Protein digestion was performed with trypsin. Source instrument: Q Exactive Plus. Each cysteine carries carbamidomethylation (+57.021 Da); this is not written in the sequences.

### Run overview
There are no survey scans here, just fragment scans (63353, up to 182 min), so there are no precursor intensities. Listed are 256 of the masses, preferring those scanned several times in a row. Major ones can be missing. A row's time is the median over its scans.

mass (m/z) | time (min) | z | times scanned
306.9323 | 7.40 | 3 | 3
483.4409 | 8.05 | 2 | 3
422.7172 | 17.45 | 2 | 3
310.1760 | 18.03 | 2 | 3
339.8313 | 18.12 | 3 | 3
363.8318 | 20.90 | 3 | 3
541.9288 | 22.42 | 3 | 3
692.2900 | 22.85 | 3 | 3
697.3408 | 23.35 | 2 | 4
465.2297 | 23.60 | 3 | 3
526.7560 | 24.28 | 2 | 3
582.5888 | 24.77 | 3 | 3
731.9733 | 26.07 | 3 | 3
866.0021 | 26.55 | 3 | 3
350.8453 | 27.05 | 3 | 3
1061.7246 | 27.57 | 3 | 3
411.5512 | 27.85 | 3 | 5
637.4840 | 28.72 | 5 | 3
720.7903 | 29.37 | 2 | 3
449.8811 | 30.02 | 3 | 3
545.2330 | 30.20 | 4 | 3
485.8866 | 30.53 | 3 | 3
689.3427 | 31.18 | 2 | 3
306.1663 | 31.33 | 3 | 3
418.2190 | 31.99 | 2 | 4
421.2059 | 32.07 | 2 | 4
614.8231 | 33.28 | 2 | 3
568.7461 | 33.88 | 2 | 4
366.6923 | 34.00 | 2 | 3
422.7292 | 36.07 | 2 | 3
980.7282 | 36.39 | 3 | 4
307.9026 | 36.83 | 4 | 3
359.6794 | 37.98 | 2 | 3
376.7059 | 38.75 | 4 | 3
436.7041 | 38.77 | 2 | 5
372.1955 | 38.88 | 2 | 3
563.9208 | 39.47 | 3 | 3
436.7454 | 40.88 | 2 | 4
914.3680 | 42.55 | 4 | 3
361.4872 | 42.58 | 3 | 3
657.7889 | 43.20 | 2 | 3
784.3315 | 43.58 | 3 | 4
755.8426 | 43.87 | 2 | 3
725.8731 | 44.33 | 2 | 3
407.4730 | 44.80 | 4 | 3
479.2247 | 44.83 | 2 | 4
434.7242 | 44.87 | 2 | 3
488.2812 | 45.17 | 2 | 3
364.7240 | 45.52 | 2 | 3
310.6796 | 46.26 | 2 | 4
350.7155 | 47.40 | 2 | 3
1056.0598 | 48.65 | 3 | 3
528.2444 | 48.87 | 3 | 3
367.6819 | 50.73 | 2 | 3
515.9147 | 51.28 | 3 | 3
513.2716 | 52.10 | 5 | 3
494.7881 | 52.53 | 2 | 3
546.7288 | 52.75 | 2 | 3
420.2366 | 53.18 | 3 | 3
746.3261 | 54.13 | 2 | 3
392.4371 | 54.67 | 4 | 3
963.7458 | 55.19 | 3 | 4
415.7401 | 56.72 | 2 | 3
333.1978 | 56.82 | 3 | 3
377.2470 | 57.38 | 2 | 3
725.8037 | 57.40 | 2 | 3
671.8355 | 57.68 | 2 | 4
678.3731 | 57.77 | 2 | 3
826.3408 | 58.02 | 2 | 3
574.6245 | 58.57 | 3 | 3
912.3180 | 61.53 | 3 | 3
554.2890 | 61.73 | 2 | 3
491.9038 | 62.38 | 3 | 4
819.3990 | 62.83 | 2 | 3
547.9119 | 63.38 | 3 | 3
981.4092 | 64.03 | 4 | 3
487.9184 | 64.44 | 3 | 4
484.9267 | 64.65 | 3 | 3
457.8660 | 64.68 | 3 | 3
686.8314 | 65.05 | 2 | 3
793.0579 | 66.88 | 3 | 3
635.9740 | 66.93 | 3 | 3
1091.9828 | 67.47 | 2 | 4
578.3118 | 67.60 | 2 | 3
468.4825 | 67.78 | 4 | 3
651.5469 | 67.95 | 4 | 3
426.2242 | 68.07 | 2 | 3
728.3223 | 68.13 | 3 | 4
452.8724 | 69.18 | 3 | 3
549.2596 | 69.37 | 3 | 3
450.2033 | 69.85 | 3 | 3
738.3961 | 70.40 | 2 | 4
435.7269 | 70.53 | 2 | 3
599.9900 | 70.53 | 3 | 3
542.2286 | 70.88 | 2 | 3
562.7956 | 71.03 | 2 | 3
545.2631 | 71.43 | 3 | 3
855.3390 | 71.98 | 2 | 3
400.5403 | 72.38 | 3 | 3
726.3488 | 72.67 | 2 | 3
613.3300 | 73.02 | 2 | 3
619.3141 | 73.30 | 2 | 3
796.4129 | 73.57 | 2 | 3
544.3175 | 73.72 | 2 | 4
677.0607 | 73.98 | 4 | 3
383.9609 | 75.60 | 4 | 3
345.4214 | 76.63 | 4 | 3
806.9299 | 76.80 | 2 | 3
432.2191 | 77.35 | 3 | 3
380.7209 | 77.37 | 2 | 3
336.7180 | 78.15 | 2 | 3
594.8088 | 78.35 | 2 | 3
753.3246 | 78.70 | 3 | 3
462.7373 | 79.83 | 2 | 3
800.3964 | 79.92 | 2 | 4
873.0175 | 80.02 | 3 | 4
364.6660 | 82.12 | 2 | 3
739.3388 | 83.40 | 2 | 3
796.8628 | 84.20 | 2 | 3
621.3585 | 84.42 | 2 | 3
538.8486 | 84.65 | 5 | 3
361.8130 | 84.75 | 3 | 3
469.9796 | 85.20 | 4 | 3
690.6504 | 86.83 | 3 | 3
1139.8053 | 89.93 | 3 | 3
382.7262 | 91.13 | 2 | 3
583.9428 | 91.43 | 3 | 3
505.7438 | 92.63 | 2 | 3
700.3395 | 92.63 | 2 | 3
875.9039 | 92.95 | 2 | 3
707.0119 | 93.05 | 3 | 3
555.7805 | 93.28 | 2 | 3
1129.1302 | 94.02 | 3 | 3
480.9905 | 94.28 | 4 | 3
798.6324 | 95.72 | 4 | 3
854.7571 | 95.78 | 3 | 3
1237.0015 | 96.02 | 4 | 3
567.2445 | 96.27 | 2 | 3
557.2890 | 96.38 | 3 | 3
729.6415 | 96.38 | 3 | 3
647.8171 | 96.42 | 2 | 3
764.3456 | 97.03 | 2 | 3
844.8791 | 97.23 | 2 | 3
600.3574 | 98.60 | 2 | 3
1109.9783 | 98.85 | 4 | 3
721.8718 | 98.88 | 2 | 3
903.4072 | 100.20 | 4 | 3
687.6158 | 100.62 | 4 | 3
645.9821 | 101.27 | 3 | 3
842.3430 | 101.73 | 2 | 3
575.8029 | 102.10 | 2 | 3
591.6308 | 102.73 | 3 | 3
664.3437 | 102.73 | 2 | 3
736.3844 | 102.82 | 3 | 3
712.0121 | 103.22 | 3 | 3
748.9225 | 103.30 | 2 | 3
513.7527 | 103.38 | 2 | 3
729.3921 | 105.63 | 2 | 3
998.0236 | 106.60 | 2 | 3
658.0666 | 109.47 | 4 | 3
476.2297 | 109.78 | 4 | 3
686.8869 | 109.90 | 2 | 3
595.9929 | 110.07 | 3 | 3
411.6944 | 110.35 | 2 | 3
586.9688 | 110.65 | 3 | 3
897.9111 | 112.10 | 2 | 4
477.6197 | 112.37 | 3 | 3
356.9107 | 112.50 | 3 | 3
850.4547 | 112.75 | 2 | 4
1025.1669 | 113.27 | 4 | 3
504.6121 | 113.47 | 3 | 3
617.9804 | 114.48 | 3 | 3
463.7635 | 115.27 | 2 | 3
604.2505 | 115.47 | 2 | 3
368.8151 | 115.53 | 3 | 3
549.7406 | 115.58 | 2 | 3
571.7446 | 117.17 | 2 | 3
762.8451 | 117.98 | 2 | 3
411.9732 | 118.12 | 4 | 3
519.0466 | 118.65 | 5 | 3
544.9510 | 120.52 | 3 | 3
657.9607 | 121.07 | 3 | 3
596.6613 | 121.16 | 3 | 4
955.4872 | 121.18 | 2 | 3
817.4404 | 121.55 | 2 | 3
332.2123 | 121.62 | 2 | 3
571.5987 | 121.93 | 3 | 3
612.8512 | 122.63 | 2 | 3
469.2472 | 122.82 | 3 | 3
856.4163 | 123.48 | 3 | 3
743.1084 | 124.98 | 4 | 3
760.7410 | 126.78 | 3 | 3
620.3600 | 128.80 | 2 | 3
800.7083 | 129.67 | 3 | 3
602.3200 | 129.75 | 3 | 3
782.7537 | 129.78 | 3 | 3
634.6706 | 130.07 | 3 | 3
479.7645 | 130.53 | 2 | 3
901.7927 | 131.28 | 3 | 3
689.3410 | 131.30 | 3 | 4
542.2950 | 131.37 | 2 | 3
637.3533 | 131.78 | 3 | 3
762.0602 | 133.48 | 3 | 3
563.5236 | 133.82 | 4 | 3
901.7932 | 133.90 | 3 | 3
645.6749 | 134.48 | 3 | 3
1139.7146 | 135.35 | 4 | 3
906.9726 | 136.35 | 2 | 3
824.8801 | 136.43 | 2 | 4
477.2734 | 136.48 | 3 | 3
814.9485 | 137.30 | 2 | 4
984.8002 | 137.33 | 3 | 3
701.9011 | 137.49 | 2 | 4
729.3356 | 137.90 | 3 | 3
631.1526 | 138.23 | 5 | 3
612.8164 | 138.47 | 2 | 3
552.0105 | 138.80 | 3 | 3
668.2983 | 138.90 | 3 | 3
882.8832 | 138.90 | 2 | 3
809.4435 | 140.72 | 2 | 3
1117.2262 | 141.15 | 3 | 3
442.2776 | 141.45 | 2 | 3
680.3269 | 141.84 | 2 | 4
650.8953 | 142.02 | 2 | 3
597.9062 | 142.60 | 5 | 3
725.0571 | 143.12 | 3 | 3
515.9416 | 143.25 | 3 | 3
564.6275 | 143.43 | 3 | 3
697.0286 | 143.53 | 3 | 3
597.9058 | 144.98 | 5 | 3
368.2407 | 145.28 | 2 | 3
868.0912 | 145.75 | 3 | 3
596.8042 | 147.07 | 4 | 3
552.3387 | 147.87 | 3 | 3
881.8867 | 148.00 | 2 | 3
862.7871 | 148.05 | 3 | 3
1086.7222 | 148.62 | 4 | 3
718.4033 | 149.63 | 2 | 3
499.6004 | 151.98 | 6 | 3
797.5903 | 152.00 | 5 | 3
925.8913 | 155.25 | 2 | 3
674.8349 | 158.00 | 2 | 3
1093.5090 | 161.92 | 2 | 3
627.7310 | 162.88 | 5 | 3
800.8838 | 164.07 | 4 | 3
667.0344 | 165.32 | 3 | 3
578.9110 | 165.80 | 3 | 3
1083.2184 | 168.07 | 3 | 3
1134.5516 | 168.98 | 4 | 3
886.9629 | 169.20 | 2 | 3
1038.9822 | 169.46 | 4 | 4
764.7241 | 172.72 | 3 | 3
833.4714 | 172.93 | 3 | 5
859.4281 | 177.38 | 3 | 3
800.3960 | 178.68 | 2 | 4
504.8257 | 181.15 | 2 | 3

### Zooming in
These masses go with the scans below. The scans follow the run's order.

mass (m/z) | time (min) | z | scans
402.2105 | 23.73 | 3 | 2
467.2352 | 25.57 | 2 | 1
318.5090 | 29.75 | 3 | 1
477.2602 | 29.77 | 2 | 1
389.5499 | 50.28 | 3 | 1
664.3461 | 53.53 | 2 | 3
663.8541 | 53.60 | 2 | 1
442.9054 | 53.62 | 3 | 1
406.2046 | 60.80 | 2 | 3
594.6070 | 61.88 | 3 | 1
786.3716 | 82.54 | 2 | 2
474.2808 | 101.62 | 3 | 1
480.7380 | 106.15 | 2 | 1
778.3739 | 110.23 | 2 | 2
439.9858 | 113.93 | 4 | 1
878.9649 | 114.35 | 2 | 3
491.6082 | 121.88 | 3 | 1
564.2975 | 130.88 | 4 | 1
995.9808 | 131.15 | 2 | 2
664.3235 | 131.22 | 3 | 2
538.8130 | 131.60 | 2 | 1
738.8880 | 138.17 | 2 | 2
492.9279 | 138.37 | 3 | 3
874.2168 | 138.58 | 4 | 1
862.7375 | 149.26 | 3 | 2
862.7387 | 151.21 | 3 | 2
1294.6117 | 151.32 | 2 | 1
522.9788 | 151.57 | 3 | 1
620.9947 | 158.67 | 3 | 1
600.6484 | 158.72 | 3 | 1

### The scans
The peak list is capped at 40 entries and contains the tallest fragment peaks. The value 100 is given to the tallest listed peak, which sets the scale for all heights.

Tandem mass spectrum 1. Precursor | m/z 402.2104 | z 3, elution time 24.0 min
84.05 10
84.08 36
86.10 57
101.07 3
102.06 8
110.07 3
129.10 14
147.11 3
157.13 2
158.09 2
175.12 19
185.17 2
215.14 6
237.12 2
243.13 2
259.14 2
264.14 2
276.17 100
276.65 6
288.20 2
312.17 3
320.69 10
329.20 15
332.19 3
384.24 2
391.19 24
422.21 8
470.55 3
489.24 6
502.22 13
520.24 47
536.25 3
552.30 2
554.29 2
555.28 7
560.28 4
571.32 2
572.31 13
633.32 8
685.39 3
Fragment annotation: y1 = 175.12 | y2 = 276.17 | y3 = 391.19 | y4 = 520.24 | y5 = 633.32 | b2²⁺ = 129.10 | b5 = 572.31 | b6 = 685.39 | y1-NH3 = 158.09 | y2-NH3 = 259.14 | y4-H2O = 502.22 | b5-H2O = 554.29 | b5-NH3 = 555.28 | internal-LE-CO = 215.14 | internal-LE = 243.13 | E-H2O immonium = 84.05 | K-NH3 immonium = 84.08 | L/I immonium = 86.10 | E immonium = 102.06
Putative IDs:
1. KKEDALEDTR 0.99

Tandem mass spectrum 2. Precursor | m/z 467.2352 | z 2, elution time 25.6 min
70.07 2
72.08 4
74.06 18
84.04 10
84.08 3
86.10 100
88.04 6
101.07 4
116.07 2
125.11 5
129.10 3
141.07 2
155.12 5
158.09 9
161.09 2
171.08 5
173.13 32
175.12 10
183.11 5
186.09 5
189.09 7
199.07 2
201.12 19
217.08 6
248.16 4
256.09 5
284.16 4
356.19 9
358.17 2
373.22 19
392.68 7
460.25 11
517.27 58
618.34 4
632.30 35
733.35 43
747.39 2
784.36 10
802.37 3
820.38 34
Fragment annotation: y1 = 175.12 | y3 = 373.22 | y4 = 460.25 | y5 = 517.27 | y6 = 632.30 | y7 = 733.35 | y8 = 820.38 | b2 = 201.12 | y1-NH3 = 158.09 | y3-NH3 = 356.19 | y7-H2O²⁺ = 358.17 | y8-H2O = 802.37 | b2-H2O = 183.11 | b3-H2O = 284.16 | a2 = 173.13 | internal-ST-CO = 161.09 | internal-ST-H2O = 171.08 | internal-ST = 189.09 | internal-TD-H2O = 199.07 | internal-TD = 217.08 | P immonium = 70.07 | T immonium = 74.06 | L/I immonium = 86.10 | D immonium = 88.04
Putative IDs:
1. LSTDGSPTR 0.99

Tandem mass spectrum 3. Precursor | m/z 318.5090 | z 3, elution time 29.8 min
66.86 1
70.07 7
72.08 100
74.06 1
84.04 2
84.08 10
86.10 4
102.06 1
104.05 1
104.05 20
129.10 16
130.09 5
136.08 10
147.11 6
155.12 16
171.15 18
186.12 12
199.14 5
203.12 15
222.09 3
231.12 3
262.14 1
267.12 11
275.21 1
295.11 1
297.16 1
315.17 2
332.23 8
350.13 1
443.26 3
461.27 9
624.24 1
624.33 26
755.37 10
Fragment annotation: y1 = 147.11 | y1²⁺ = 74.06 | y2 = 275.21 | y3 = 332.23 | y4 = 461.27 | y5 = 624.33 | y6 = 755.37 | b2 = 199.14 | y1-H2O = 129.10 | y1-NH3 = 130.09 | y4-H2O = 443.26 | a2 = 171.15 | internal-GK = 186.12 | internal-VM-CO = 203.12 | internal-VM = 231.12 | internal-MY-CO = 267.12 | internal-MY = 295.11 | internal-EGK-H2O = 297.16 | internal-EGK = 315.17 | internal-YEG = 350.13 | V immonium = 72.08 | E-H2O immonium = 84.04 | K-NH3 immonium = 84.08 | E immonium = 102.06 | M immonium = 104.05 | Y immonium = 136.08
Putative IDs:
1. VVMYEGKK 0.99

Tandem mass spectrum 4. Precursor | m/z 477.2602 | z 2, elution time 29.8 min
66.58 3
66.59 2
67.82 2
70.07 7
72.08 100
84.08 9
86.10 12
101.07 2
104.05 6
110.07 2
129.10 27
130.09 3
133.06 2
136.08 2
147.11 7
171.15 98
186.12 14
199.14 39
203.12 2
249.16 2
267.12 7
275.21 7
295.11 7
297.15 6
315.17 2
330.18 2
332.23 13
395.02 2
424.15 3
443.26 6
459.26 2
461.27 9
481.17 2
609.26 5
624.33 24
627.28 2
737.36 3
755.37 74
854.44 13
Same neutral mass as scan 3, at another charge and at about the same time. The peaks in common include that scan's b2, y1, y2, y3, y4, y5 and y6.
Fragment annotation: y1 = 147.11 | y2 = 275.21 | y3 = 332.23 | y4 = 461.27 | y5 = 624.33 | y6 = 755.37 | y7 = 854.44 | b2 = 199.14 | b3 = 330.18 | y1-H2O = 129.10 | y1-NH3 = 130.09 | y4-H2O = 443.26 | y6-H2O = 737.36 | a2 = 171.15 | internal-GK = 186.12 | internal-MY-CO = 267.12 | internal-MY = 295.11 | internal-EGK-H2O = 297.15 | internal-EGK = 315.17 | internal-MYE = 424.15 | internal-MYEG = 481.17 | V immonium = 72.08 | K-NH3 immonium = 84.08 | M immonium = 104.05 | Y immonium = 136.08
Putative IDs:
1. VVMYEGKK 0.99

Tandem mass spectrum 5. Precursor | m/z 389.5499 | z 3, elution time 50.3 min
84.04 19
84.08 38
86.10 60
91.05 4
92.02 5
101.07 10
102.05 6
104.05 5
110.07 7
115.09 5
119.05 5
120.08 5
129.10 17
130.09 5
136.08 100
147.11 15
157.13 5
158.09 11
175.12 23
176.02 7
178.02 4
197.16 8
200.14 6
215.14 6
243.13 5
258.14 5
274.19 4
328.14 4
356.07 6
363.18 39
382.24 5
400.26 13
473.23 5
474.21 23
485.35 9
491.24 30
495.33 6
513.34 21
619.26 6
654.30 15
Fragment annotation: y1 = 175.12 | y3 = 363.18 | y4 = 491.24 | y5 = 654.30 | b2 = 200.14 | b4 = 400.26 | b5 = 513.34 | y1-NH3 = 158.09 | y4-H2O = 473.23 | y4-NH3 = 474.21 | b4-H2O = 382.24 | b5-H2O = 495.33 | a5 = 485.35 | Q-NH3 immonium = 84.04 | K-NH3 immonium = 84.08 | L/I immonium = 86.10 | Q immonium = 101.07 | M immonium = 104.05 | Y immonium = 136.08
Putative IDs:
1. KATVLYQGMR 0.99

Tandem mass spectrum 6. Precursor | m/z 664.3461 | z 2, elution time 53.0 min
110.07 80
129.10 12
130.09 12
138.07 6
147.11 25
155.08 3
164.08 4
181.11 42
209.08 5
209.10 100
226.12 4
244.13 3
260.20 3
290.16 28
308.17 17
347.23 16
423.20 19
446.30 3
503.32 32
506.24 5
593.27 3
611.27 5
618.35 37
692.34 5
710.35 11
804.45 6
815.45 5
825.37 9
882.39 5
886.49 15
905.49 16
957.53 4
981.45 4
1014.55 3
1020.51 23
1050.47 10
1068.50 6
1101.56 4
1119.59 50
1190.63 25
Fragment annotation: y1 = 147.11 | y2 = 260.20 | y3 = 347.23 | y4 = 446.30 | y5 = 503.32 | y6 = 618.35 | y8 = 804.45 | y9 = 905.49 | y11 = 1119.59 | y12 = 1190.63 | b2 = 209.10 | b3 = 308.17 | b4 = 423.20 | b6 = 611.27 | b7 = 710.35 | b8 = 825.37 | b9 = 882.39 | b11 = 1068.50 | y1-H2O = 129.10 | y1-NH3 = 130.09 | b3-H2O = 290.16 | b5-H2O = 506.24 | b6-H2O = 593.27 | b7-H2O = 692.34 | a2 = 181.11 | internal-GVS-H2O = 226.12 | internal-GVS = 244.13 | H immonium = 110.07
Putative IDs:
1. HAVDTSVN(deam)GVSIK 0.99

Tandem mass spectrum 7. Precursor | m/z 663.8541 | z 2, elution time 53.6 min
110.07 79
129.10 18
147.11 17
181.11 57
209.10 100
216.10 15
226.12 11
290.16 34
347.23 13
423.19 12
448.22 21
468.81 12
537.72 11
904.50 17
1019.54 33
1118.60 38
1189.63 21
Against scan 6, this peptide measures about 0.98 Da lighter. Shared peaks include that scan's b2, b4, y1 and y3. Moved by the same mass: scan 6's y9 to 904.50, y11 to 1118.60, y12 to 1189.63.
Fragment annotation: y1 = 147.11 | y3 = 347.23 | y9 = 904.50 | y10 = 1019.54 | y11 = 1118.60 | y12 = 1189.63 | b2 = 209.10 | b4 = 423.19 | y1-H2O = 129.10 | b3-H2O = 290.16 | a2 = 181.11 | H immonium = 110.07
Putative IDs:
1. HAVDTSVNGVSIK 0.99

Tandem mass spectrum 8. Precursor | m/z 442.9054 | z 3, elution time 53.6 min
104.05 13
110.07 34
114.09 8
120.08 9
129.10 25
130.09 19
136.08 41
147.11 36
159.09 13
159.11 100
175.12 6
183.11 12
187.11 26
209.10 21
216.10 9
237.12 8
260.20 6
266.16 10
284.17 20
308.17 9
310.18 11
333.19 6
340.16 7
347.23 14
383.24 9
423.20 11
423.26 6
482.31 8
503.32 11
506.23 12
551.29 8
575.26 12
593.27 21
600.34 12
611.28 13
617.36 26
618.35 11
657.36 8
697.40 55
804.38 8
The same neutral mass as scan 7, at another charge and at about the same time. Shared peaks include that scan's b2, b4, y1 and y3.
Fragment annotation: y1 = 147.11 | y2 = 260.20 | y3 = 347.23 | y5 = 503.32 | y6 = 617.36 | b2 = 209.10 | b3 = 308.17 | b4 = 423.20 | b6 = 611.28 | y1-H2O = 129.10 | y1-NH3 = 130.09 | y6-NH3 = 600.34 | y11-NH3²⁺ = 551.29 | b5-H2O = 506.23 | b6-H2O = 593.27 | H immonium = 110.07
Putative IDs:
1. HAVDTSVNGVSIK 0.99

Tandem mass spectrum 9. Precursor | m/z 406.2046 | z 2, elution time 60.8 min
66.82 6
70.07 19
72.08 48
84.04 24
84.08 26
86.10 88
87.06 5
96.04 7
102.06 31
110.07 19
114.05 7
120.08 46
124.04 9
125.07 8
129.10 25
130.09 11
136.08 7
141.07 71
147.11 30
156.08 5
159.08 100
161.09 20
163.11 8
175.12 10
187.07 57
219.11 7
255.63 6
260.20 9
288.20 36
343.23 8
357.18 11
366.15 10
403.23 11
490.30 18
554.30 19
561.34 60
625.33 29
Fragment annotation: y1 = 147.11 | y2 = 260.20 | y4 = 554.30 | y5 = 625.33 | b2 = 187.07 | y1-H2O = 129.10 | y1-NH3 = 130.09 | y3-CH4SO = 343.23 | y4-CH4SO = 490.30 | y5-CH4SO = 561.34 | a2 = 159.08 | internal-AF = 219.11 | internal-AFM(ox) = 366.15 | E-H2O immonium = 84.04 | K-NH3 immonium = 84.08 | L/I immonium = 86.10 | E immonium = 102.06 | F immonium = 120.08
Putative IDs:
1. GEAFM(ox)LK 0.95

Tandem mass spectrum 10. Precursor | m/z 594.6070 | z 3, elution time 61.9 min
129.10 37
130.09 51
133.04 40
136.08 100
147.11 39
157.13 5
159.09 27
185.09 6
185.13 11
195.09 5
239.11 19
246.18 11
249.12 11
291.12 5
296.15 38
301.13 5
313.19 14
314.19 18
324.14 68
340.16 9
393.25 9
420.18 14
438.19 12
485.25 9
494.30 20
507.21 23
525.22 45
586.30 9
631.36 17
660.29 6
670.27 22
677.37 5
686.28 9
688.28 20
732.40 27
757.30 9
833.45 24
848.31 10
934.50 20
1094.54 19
Fragment annotation: y1 = 147.11 | y2 = 246.18 | y3 = 393.25 | y4 = 494.30 | y5 = 631.36 | y6 = 732.40 | y7 = 833.45 | y8 = 934.50 | y9 = 1094.54 | b2 = 324.14 | b3 = 438.19 | b4 = 525.22 | b5 = 688.28 | b6 = 848.31 | y1-H2O = 129.10 | y1-NH3 = 130.09 | b3-H2O = 420.18 | b4-H2O = 507.21 | b5-H2O = 670.27 | b11-H2O²⁺ = 686.28 | a2 = 296.15 | a5 = 660.29 | internal-TH = 239.11 | internal-WN = 301.13 | internal-TTH = 340.16 | internal-HTFV = 485.25 | C(cam) immonium = 133.04 | Y immonium = 136.08 | W immonium = 159.09
Putative IDs:
1. HWNSYCTTTHTFVK 0.99

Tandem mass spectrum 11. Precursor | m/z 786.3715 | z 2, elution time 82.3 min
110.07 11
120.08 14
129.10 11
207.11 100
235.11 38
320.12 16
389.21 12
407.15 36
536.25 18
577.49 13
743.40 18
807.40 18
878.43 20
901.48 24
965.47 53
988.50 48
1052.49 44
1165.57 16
Fragment annotation: y4 = 389.21 | y5 = 536.25 | y8 = 807.40 | y9 = 878.43 | y10 = 965.47 | y11 = 1052.49 | y12 = 1165.57 | b2 = 235.11 | b4 = 407.15 | y1-H2O = 129.10 | y8-CH4SO = 743.40 | y11-CH4SO = 988.50 | a2 = 207.11 | internal-FGD = 320.12 | F immonium = 120.08
Putative IDs:
1. SFGDLSSASAIM(ox)GNAK 0.99

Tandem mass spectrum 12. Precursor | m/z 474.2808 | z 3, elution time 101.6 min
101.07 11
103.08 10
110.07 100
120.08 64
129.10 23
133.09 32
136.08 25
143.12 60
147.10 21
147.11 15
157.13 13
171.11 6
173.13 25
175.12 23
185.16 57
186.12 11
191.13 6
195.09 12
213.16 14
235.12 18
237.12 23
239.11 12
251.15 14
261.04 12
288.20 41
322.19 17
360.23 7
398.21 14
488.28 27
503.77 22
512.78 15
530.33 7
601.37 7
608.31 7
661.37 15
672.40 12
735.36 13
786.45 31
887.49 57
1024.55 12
Fragment annotation: y1 = 175.12 | y2 = 288.20 | y4 = 488.28 | y5 = 601.37 | y6 = 672.40 | y7 = 786.45 | y8 = 887.49 | y9 = 1024.55 | y9²⁺ = 512.78 | y12²⁺ = 661.37 | b2 = 213.16 | y9-H2O²⁺ = 503.77 | a2 = 185.16 | internal-HT = 239.11 | internal-LH = 251.15 | internal-ALH = 322.19 | H immonium = 110.07
Putative IDs:
1. VLALHTNALAELR 0.99

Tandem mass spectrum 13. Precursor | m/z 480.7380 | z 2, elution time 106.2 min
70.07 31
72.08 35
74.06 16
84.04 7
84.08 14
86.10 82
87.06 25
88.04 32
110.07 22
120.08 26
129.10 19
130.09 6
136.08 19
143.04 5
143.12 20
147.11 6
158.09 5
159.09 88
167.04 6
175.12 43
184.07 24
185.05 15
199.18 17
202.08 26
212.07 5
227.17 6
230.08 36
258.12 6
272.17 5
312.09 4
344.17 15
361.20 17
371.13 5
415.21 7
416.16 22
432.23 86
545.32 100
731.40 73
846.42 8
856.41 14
Fragment annotation: y1 = 175.12 | y2 = 361.20 | y3 = 432.23 | y4 = 545.32 | y5 = 731.40 | y6 = 846.42 | b2 = 230.08 | b3 = 416.16 | y1-NH3 = 158.09 | y2-NH3 = 344.17 | y3-NH3 = 415.21 | b2-H2O = 212.07 | a1 = 87.06 | a2 = 202.08 | internal-AW = 258.12 | L/I immonium = 86.10 | D immonium = 88.04 | W immonium = 159.09
Putative IDs:
1. NDWIAWR 0.99

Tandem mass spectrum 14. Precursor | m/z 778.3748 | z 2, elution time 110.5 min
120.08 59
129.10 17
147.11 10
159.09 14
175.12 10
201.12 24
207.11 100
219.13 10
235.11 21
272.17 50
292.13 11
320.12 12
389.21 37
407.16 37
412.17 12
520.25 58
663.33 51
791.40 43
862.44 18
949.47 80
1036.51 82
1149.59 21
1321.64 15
Against scan 11, the neutral mass is about 15.99 Da lighter. The peaks in common include that scan's b2, b4 and y4. Shifted by that mass: that scan's y5 to 520.25, y8 to 791.40, y9 to 862.44, y10 to 949.47, y12 to 1149.59.
Fragment annotation: y1 = 147.11 | y4 = 389.21 | y5 = 520.25 | y8 = 791.40 | y9 = 862.44 | y10 = 949.47 | y12 = 1149.59 | y14 = 1321.64 | b2 = 235.11 | b3 = 292.13 | b4 = 407.16 | y1-H2O = 129.10 | y2-NH3 = 201.12 | a2 = 207.11 | internal-FGD = 320.12 | F immonium = 120.08
Putative IDs:
1. SFGDLSSASAIMGNAK 0.99

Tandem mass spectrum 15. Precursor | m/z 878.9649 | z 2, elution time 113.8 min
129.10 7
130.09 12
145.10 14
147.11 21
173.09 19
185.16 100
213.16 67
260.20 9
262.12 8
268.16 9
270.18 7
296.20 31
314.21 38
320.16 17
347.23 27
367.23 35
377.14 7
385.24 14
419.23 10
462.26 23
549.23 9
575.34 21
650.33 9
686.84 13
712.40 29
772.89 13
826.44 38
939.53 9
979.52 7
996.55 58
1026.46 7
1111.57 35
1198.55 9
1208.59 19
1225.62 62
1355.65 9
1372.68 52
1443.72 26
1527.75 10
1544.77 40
Fragment annotation: y1 = 147.11 | y2 = 260.20 | y3 = 347.23 | y4 = 462.26 | y5 = 575.34 | y6 = 712.40 | y7 = 826.44 | y8 = 939.53 | y9 = 996.55 | y10 = 1111.57 | y11 = 1225.62 | y12 = 1372.68 | y12²⁺ = 686.84 | y13 = 1443.72 | y14 = 1544.77 | y14²⁺ = 772.89 | b2 = 213.16 | b3 = 314.21 | b4 = 385.24 | y1-H2O = 129.10 | y1-NH3 = 130.09 | y9-NH3 = 979.52 | y11-NH3 = 1208.59 | y12-NH3 = 1355.65 | y14-NH3 = 1527.75 | b3-H2O = 296.20 | b4-H2O = 367.23 | a2 = 185.16 | internal-TA-CO = 145.10 | internal-TA = 173.09 | internal-FN = 262.12 | internal-TAF = 320.16 | internal-FND = 377.14
Putative IDs:
1. VITAFNDGLNHLDSLK 0.99

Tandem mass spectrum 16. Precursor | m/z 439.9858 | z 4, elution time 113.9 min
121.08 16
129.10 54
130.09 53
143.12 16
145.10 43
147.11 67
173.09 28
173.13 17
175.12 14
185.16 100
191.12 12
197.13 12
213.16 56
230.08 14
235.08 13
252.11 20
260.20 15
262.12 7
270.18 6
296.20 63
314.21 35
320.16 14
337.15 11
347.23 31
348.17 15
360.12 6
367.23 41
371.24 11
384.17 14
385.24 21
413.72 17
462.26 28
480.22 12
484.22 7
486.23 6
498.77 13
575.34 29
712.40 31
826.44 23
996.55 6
Same neutral mass as scan 15, at another charge and at about the same time. Recurring here: that scan's y1, y2, y3, y4, y5, y6, y7 and y9.
Fragment annotation: y1 = 147.11 | y2 = 260.20 | y3 = 347.23 | y4 = 462.26 | y5 = 575.34 | y6 = 712.40 | y7 = 826.44 | y7²⁺ = 413.72 | y9 = 996.55 | y9²⁺ = 498.77 | b2 = 213.16 | b3 = 314.21 | b4 = 385.24 | y1-H2O = 129.10 | y1-NH3 = 130.09 | b3-H2O = 296.20 | b4-H2O = 367.23 | a2 = 185.16 | internal-TA-CO = 145.10 | internal-TA = 173.09 | internal-ND = 230.08 | internal-NH = 252.11 | internal-FN = 262.12 | internal-TAF = 320.16 | internal-NHLD = 480.22
Putative IDs:
1. VITAFNDGLNHLDSLK 0.99

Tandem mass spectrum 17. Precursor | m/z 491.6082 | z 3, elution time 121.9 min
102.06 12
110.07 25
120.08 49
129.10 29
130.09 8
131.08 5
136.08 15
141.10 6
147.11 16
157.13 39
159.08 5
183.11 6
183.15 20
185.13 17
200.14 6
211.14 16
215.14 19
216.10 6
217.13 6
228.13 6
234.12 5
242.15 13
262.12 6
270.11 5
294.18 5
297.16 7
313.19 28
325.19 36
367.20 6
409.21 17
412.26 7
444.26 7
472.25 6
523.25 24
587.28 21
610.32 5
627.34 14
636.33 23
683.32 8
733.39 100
Fragment annotation: y1 = 147.11 | y3 = 409.21 | y4 = 523.25 | y5 = 636.33 | y6 = 733.39 | y6²⁺ = 367.20 | b2 = 185.13 | b3 = 313.19 | b4 = 412.26 | b6 = 627.34 | y1-H2O = 129.10 | y1-NH3 = 130.09 | b6-NH3 = 610.32 | a2 = 157.13 | internal-LP-CO = 183.15 | internal-QV-CO = 200.14 | internal-LP = 211.14 | internal-TL = 215.14 | internal-NT = 216.10 | internal-QV = 228.13 | internal-NF-CO = 234.12 | internal-LQ = 242.15 | internal-NF = 262.12 | internal-PLN = 325.19 | internal-PLNF = 472.25 | internal-PLNFD = 587.28 | F immonium = 120.08
Putative IDs:
1. ALQVNTLPLNFDK 0.99

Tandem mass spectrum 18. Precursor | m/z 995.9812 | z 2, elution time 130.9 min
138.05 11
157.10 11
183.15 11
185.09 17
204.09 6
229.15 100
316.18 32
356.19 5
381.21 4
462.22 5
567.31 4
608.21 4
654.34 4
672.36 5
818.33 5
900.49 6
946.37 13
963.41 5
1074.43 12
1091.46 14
Fragment annotation: y2 = 229.15 | y3 = 316.18 | y9 = 900.49 | b3 = 356.19 | b8 = 963.41 | b9 = 1091.46 | y7-H2O = 672.36 | b8-NH3 = 946.37 | b9-NH3 = 1074.43 | internal-SP-CO = 157.10 | internal-SP = 185.09
Putative IDs:
1. NLQQCDGFQPISTSVSPL 0.90

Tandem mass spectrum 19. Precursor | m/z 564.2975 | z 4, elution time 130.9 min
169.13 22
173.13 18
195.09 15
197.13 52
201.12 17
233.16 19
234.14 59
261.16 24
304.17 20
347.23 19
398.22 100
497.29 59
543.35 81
Fragment annotation: y2 = 234.14 | y3 = 347.23 | y5 = 543.35 | b2 = 261.16 | b3 = 398.22 | b4 = 497.29 | a2 = 233.16 | internal-VP-CO = 169.13 | internal-IS-CO = 173.13 | internal-GH = 195.09 | internal-VP = 197.13 | internal-IS = 201.12
Putative IDs:
1. FLHVPDTFEGHFQGVPVISK 0.90

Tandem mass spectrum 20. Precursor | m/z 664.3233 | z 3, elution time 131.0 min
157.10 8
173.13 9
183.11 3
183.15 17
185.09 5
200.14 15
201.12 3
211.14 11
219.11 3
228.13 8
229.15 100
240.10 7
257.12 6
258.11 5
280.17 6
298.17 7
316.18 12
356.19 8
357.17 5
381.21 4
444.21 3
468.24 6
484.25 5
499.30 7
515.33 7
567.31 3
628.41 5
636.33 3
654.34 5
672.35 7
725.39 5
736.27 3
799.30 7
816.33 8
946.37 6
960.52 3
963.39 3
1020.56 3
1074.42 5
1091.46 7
The same neutral mass as scan 18, at another charge and at about the same time. Shared peaks include scan 18's b3, b8, y2 and y3.
Fragment annotation: y2 = 229.15 | y3 = 316.18 | b2 = 228.13 | b3 = 356.19 | b4 = 484.25 | b7 = 816.33 | b8 = 963.39 | y2-H2O = 211.14 | y3-H2O = 298.17 | y7-H2O = 672.35 | b7-NH3 = 799.30 | b8-NH3 = 946.37 | b9-NH3 = 1074.42 | a2 = 200.14 | internal-SP-CO = 157.10 | internal-IS-CO = 173.13 | internal-IS-H2O = 183.11 | internal-SP = 185.09 | internal-IS = 201.12 | internal-QQ = 257.12
Putative IDs:
1. NLQQCDGFQPISTSVSPL 0.90

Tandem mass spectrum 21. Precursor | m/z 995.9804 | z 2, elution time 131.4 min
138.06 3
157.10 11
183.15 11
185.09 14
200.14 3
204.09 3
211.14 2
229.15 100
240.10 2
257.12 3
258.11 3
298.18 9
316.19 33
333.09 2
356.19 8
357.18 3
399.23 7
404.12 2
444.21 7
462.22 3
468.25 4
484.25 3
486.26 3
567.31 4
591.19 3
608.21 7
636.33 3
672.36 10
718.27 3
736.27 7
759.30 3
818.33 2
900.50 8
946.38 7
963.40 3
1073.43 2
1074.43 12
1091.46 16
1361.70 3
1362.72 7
The same precursor as scan 18. The peaks in common include scan 18's b3, b8, b9, y2, y3 and y9.
Fragment annotation: y2 = 229.15 | y3 = 316.19 | y9 = 900.50 | b3 = 356.19 | b4 = 484.25 | b8 = 963.40 | b9 = 1091.46 | y2-H2O = 211.14 | y3-H2O = 298.18 | y7-H2O = 672.36 | b8-NH3 = 946.38 | b9-NH3 = 1074.43 | a2 = 200.14 | internal-SP-CO = 157.10 | internal-SP = 185.09 | internal-QQ = 257.12 | internal-CDG = 333.09 | internal-PIST = 399.23 | internal-QCD = 404.12 | internal-PISTS = 486.26
Putative IDs:
1. NLQQCDGFQPISTSVSPL 0.90

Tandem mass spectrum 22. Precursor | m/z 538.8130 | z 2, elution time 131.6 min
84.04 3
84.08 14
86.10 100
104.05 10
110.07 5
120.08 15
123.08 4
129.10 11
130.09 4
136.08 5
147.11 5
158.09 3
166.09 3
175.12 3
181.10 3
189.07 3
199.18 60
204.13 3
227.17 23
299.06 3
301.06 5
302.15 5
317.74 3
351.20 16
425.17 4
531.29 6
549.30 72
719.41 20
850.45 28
Fragment annotation: y1 = 147.11 | y2 = 204.13 | y3 = 351.20 | y5 = 549.30 | y7 = 719.41 | y8 = 850.45 | b2 = 227.17 | y1-H2O = 129.10 | y1-NH3 = 130.09 | y5-H2O = 531.29 | a2 = 199.18 | internal-MG = 189.07 | internal-LMG = 302.15 | K-NH3 immonium = 84.08 | L/I immonium = 86.10 | M immonium = 104.05 | F immonium = 120.08
Putative IDs:
1. LLMGIPTFGK 0.99

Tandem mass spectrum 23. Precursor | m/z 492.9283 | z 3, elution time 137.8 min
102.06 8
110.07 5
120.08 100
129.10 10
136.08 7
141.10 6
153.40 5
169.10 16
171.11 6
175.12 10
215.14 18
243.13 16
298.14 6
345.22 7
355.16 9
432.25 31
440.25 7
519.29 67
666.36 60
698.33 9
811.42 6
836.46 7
Fragment annotation: y1 = 175.12 | y3 = 345.22 | y4 = 432.25 | y5 = 519.29 | y6 = 666.36 | y8 = 836.46 | b2 = 243.13 | b7 = 698.33 | b8 = 811.42 | a2 = 215.14 | internal-PA-CO = 141.10 | internal-PA = 169.10 | internal-GL = 171.11 | internal-PAE = 298.14 | internal-PAEG = 355.16 | E immonium = 102.06 | F immonium = 120.08
Putative IDs:
1. LETPAEGLFSSLGR 0.99

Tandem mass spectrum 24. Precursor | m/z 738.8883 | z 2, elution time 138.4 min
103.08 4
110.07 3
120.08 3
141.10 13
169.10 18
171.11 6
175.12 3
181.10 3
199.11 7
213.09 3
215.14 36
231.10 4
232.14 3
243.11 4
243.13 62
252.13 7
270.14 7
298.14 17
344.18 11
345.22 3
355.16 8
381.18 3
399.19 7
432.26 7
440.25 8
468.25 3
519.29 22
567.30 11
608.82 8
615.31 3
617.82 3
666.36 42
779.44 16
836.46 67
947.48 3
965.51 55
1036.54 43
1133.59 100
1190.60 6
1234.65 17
Same neutral mass as scan 23, at another charge. Recurring here: that scan's b2, y1, y3, y4, y5, y6 and y8.
Fragment annotation: y1 = 175.12 | y2 = 232.14 | y3 = 345.22 | y4 = 432.26 | y5 = 519.29 | y6 = 666.36 | y7 = 779.44 | y8 = 836.46 | y9 = 965.51 | y10 = 1036.54 | y11 = 1133.59 | y11²⁺ = 567.30 | y12 = 1234.65 | y12²⁺ = 617.82 | b2 = 243.13 | b3 = 344.18 | y12-H2O²⁺ = 608.82 | a2 = 215.14 | internal-PA-CO = 141.10 | internal-PA = 169.10 | internal-GL = 171.11 | internal-TP-H2O = 181.10 | internal-TP = 199.11 | internal-ET-H2O = 213.09 | internal-ET = 231.10 | internal-TPA-H2O = 252.13 | internal-TPA = 270.14 | internal-PAE = 298.14 | internal-PAEG = 355.16 | internal-ETPA = 399.19 | internal-PAEGL = 468.25 | internal-PAEGLF = 615.31 | F immonium = 120.08
Putative IDs:
1. LETPAEGLFSSLGR 0.99

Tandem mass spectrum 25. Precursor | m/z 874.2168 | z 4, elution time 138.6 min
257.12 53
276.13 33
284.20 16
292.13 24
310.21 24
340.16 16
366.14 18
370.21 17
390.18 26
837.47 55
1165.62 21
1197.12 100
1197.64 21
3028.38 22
Fragment annotation: y7 = 837.47 | y21²⁺ = 1197.12 | b2 = 276.13 | b3 = 390.18 | b11 = 1197.64 | internal-NAA = 257.12 | internal-QPN = 340.16 | internal-NAAL = 370.21
Putative IDs:
1. FQNAALLTLQPNQVPREESPVSHVYLEVVSK isolated at M+1 0.55

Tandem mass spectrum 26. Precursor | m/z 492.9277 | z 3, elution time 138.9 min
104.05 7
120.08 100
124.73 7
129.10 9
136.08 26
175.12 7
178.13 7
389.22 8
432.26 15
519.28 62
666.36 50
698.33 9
The same neutral mass as scan 24, at another charge. Recurring here: that scan's y1, y4, y5 and y6.
Fragment annotation: y1 = 175.12 | y4 = 432.26 | y5 = 519.28 | y6 = 666.36 | b7 = 698.33 | F immonium = 120.08
Putative IDs:
1. LETPAEGLFSSLGR 0.90

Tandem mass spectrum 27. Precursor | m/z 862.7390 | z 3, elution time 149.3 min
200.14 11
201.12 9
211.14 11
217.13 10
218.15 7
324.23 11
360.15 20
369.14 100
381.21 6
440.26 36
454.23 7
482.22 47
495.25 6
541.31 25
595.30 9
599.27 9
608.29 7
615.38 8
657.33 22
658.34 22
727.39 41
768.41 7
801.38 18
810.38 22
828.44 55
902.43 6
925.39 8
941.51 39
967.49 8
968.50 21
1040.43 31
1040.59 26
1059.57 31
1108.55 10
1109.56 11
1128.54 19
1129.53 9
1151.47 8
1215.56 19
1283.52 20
Fragment annotation: y2 = 218.15 | y3 = 381.21 | y4 = 495.25 | y6 = 810.38 | y7 = 925.39 | y8 = 1040.43 | y10 = 1283.52 | b5 = 615.38 | b9 = 1059.57 | y2-H2O = 200.14 | y2-NH3 = 201.12 | y9-NH3 = 1151.47
Putative IDs:
1. KYPIISIEDPFDQDDWENYAK 0.90

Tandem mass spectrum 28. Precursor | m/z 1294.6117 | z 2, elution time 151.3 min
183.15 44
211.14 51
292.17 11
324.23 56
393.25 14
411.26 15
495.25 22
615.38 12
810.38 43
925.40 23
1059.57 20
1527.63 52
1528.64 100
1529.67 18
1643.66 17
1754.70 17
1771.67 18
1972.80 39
Fragment annotation: y4 = 495.25 | y6 = 810.38 | y7 = 925.40 | y12 = 1527.63 | b2 = 292.17 | b5 = 615.38 | b9 = 1059.57 | internal-PII = 324.23 | internal-PIIS = 411.26 | y12 M+1 = 1528.64
Putative IDs:
1. KYPIISIEDPFDQDDWENYAK isolated at M+2 0.85

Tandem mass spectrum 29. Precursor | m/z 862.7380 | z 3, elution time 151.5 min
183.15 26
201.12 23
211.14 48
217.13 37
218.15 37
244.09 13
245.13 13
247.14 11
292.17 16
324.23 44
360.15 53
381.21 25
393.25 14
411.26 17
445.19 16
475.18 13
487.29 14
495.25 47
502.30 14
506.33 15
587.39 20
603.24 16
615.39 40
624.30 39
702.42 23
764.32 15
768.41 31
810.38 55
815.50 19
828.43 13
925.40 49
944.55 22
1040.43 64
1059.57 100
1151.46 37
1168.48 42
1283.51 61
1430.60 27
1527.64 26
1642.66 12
The same precursor as scan 27, but 2 min later. Shared peaks include that scan's b9, y2, y3, y4, y6, y7, y8 and y10.
Fragment annotation: y2 = 218.15 | y3 = 381.21 | y4 = 495.25 | y5 = 624.30 | y6 = 810.38 | y7 = 925.40 | y8 = 1040.43 | y9 = 1168.48 | y10 = 1283.51 | y12 = 1527.64 | y12²⁺ = 764.32 | y13 = 1642.66 | b2 = 292.17 | b4 = 502.30 | b5 = 615.39 | b6 = 702.42 | b7 = 815.50 | b8 = 944.55 | b9 = 1059.57 | y2-NH3 = 201.12 | y9-NH3 = 1151.46 | a5 = 587.39 | internal-PI-CO = 183.15 | internal-PI = 211.14 | internal-PF-CO = 217.13 | internal-DQ = 244.09 | internal-PF = 245.13 | internal-PII = 324.23 | internal-DPF = 360.15 | internal-PIIS = 411.26 | internal-SIED = 445.19 | internal-DPFD = 475.18 | internal-YPII = 487.29 | internal-PFDQD = 603.24
Putative IDs:
1. KYPIISIEDPFDQDDWENYAK 0.99

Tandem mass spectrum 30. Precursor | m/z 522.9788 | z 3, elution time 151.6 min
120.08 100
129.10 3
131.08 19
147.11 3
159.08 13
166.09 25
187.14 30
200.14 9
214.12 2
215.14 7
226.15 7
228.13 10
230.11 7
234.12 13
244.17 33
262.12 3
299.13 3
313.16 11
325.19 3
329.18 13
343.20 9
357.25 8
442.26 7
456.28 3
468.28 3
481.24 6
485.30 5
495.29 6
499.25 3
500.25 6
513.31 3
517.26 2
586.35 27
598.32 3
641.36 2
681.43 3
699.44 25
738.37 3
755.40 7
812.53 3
Fragment annotation: y1 = 147.11 | y2 = 244.17 | y3 = 357.25 | y4 = 485.30 | y5 = 586.35 | y6 = 699.44 | y7 = 812.53 | b2 = 215.14 | b3 = 329.18 | b4 = 442.26 | b5 = 513.31 | b6 = 641.36 | b7 = 755.40 | y1-H2O = 129.10 | y2-H2O = 226.15 | y4-NH3 = 468.28 | y6-H2O = 681.43 | b5-H2O = 495.29 | b7-NH3 = 738.37 | a2 = 187.14 | internal-LN-CO = 200.14 | internal-LN = 228.13 | internal-TQ = 230.11 | internal-LTQ-H2O = 325.19 | internal-LTQ = 343.20 | internal-LLTQ = 456.28
Putative IDs:
1. TLNLAQNLLTQLPK 0.99

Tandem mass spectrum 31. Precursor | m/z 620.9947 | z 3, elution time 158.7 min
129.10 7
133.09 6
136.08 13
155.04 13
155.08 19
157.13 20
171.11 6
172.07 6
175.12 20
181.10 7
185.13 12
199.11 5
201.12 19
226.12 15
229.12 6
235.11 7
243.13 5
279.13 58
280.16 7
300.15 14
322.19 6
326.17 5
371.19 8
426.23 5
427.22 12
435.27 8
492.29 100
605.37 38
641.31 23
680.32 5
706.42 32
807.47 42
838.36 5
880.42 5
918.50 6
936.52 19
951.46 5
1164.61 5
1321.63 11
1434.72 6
Fragment annotation: y1 = 175.12 | y2 = 322.19 | y3 = 435.27 | y4 = 492.29 | y5 = 605.37 | y6 = 706.42 | y7 = 807.47 | y8 = 936.52 | y10 = 1164.61 | b2 = 172.07 | y8-H2O = 918.50 | b2-NH3 = 155.04 | b7-NH3 = 680.32 | internal-LG = 171.11 | internal-PT-H2O = 181.10 | internal-PT = 199.11 | internal-TV = 201.12 | internal-VE = 229.12 | internal-LE = 243.13 | internal-PTVE = 427.22 | internal-PTVEVD = 641.31
Putative IDs:
1. GNPTVEVDLETTLGIFR 0.99

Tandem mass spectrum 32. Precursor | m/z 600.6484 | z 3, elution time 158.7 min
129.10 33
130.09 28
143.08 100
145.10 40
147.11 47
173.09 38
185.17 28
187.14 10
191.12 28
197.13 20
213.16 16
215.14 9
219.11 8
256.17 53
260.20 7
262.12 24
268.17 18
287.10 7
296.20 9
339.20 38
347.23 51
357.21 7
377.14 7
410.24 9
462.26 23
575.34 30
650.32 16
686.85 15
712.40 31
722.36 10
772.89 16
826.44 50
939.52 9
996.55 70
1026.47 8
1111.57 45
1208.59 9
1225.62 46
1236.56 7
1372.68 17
Against scan 15, the neutral mass is about 43.01 Da heavier. Recurring here: that scan's y7, y8, y9, y10, y11, y12, y12²⁺ and y14²⁺. Shifted by that mass: scan 15's b2 to 256.17, b3 to 357.21.
Fragment annotation: y1 = 147.11 | y2 = 260.20 | y3 = 347.23 | y4 = 462.26 | y5 = 575.34 | y6 = 712.40 | y7 = 826.44 | y8 = 939.52 | y9 = 996.55 | y10 = 1111.57 | y11 = 1225.62 | y12 = 1372.68 | y12²⁺ = 686.85 | y13²⁺ = 722.36 | y14²⁺ = 772.89 | b1 = 143.08 | b2 = 256.17 | b3 = 357.21 | y1-H2O = 129.10 | y1-NH3 = 130.09 | y11-NH3 = 1208.59 | b3-H2O = 339.20 | b4-H2O = 410.24 | internal-TA-CO = 145.10 | internal-TA = 173.09 | internal-IT-CO = 187.14 | internal-AF-CO = 191.12 | internal-IT-H2O = 197.13 | internal-IT = 215.14 | internal-AF = 219.11 | internal-FN = 262.12 | internal-NDG = 287.10 | internal-FND = 377.14
Putative IDs:
1. (carb)-VITAFNDGLNHLDSLK 0.85

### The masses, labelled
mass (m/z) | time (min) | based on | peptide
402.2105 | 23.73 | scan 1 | KKEDALEDTR
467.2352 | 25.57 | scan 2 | LSTDGSPTR
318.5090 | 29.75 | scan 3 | VVMYEGKK
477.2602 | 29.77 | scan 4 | VVMYEGKK
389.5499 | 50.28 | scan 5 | KATVLYQGMR
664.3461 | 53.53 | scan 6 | HAVDTSVN(deam)GVSIK
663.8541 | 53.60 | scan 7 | HAVDTSVNGVSIK
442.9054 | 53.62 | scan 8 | HAVDTSVNGVSIK
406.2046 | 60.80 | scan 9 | GEAFM(ox)LK
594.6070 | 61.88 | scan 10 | HWNSYCTTTHTFVK
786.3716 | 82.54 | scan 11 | SFGDLSSASAIM(ox)GNAK
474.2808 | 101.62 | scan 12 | VLALHTNALAELR
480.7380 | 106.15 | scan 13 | NDWIAWR
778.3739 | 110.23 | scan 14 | SFGDLSSASAIMGNAK
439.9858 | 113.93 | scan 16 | VITAFNDGLNHLDSLK
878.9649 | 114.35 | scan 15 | VITAFNDGLNHLDSLK
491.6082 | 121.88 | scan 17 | ALQVNTLPLNFDK
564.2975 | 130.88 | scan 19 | FLHVPDTFEGHFQGVPVISK
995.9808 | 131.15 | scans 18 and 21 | NLQQCDGFQPISTSVSPL
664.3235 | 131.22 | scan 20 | NLQQCDGFQPISTSVSPL
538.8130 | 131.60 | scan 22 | LLMGIPTFGK
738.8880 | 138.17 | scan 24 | LETPAEGLFSSLGR
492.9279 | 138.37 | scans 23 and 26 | LETPAEGLFSSLGR
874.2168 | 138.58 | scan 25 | FQNAALLTLQPNQVPREESPVSHVYLEVVSK isolated at M+1 (uncertain)
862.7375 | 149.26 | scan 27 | KYPIISIEDPFDQDDWENYAK
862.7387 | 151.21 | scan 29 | KYPIISIEDPFDQDDWENYAK
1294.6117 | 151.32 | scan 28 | KYPIISIEDPFDQDDWENYAK isolated at M+2
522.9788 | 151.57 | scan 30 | TLNLAQNLLTQLPK
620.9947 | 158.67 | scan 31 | GNPTVEVDLETTLGIFR
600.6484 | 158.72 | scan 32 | (carb)-VITAFNDGLNHLDSLK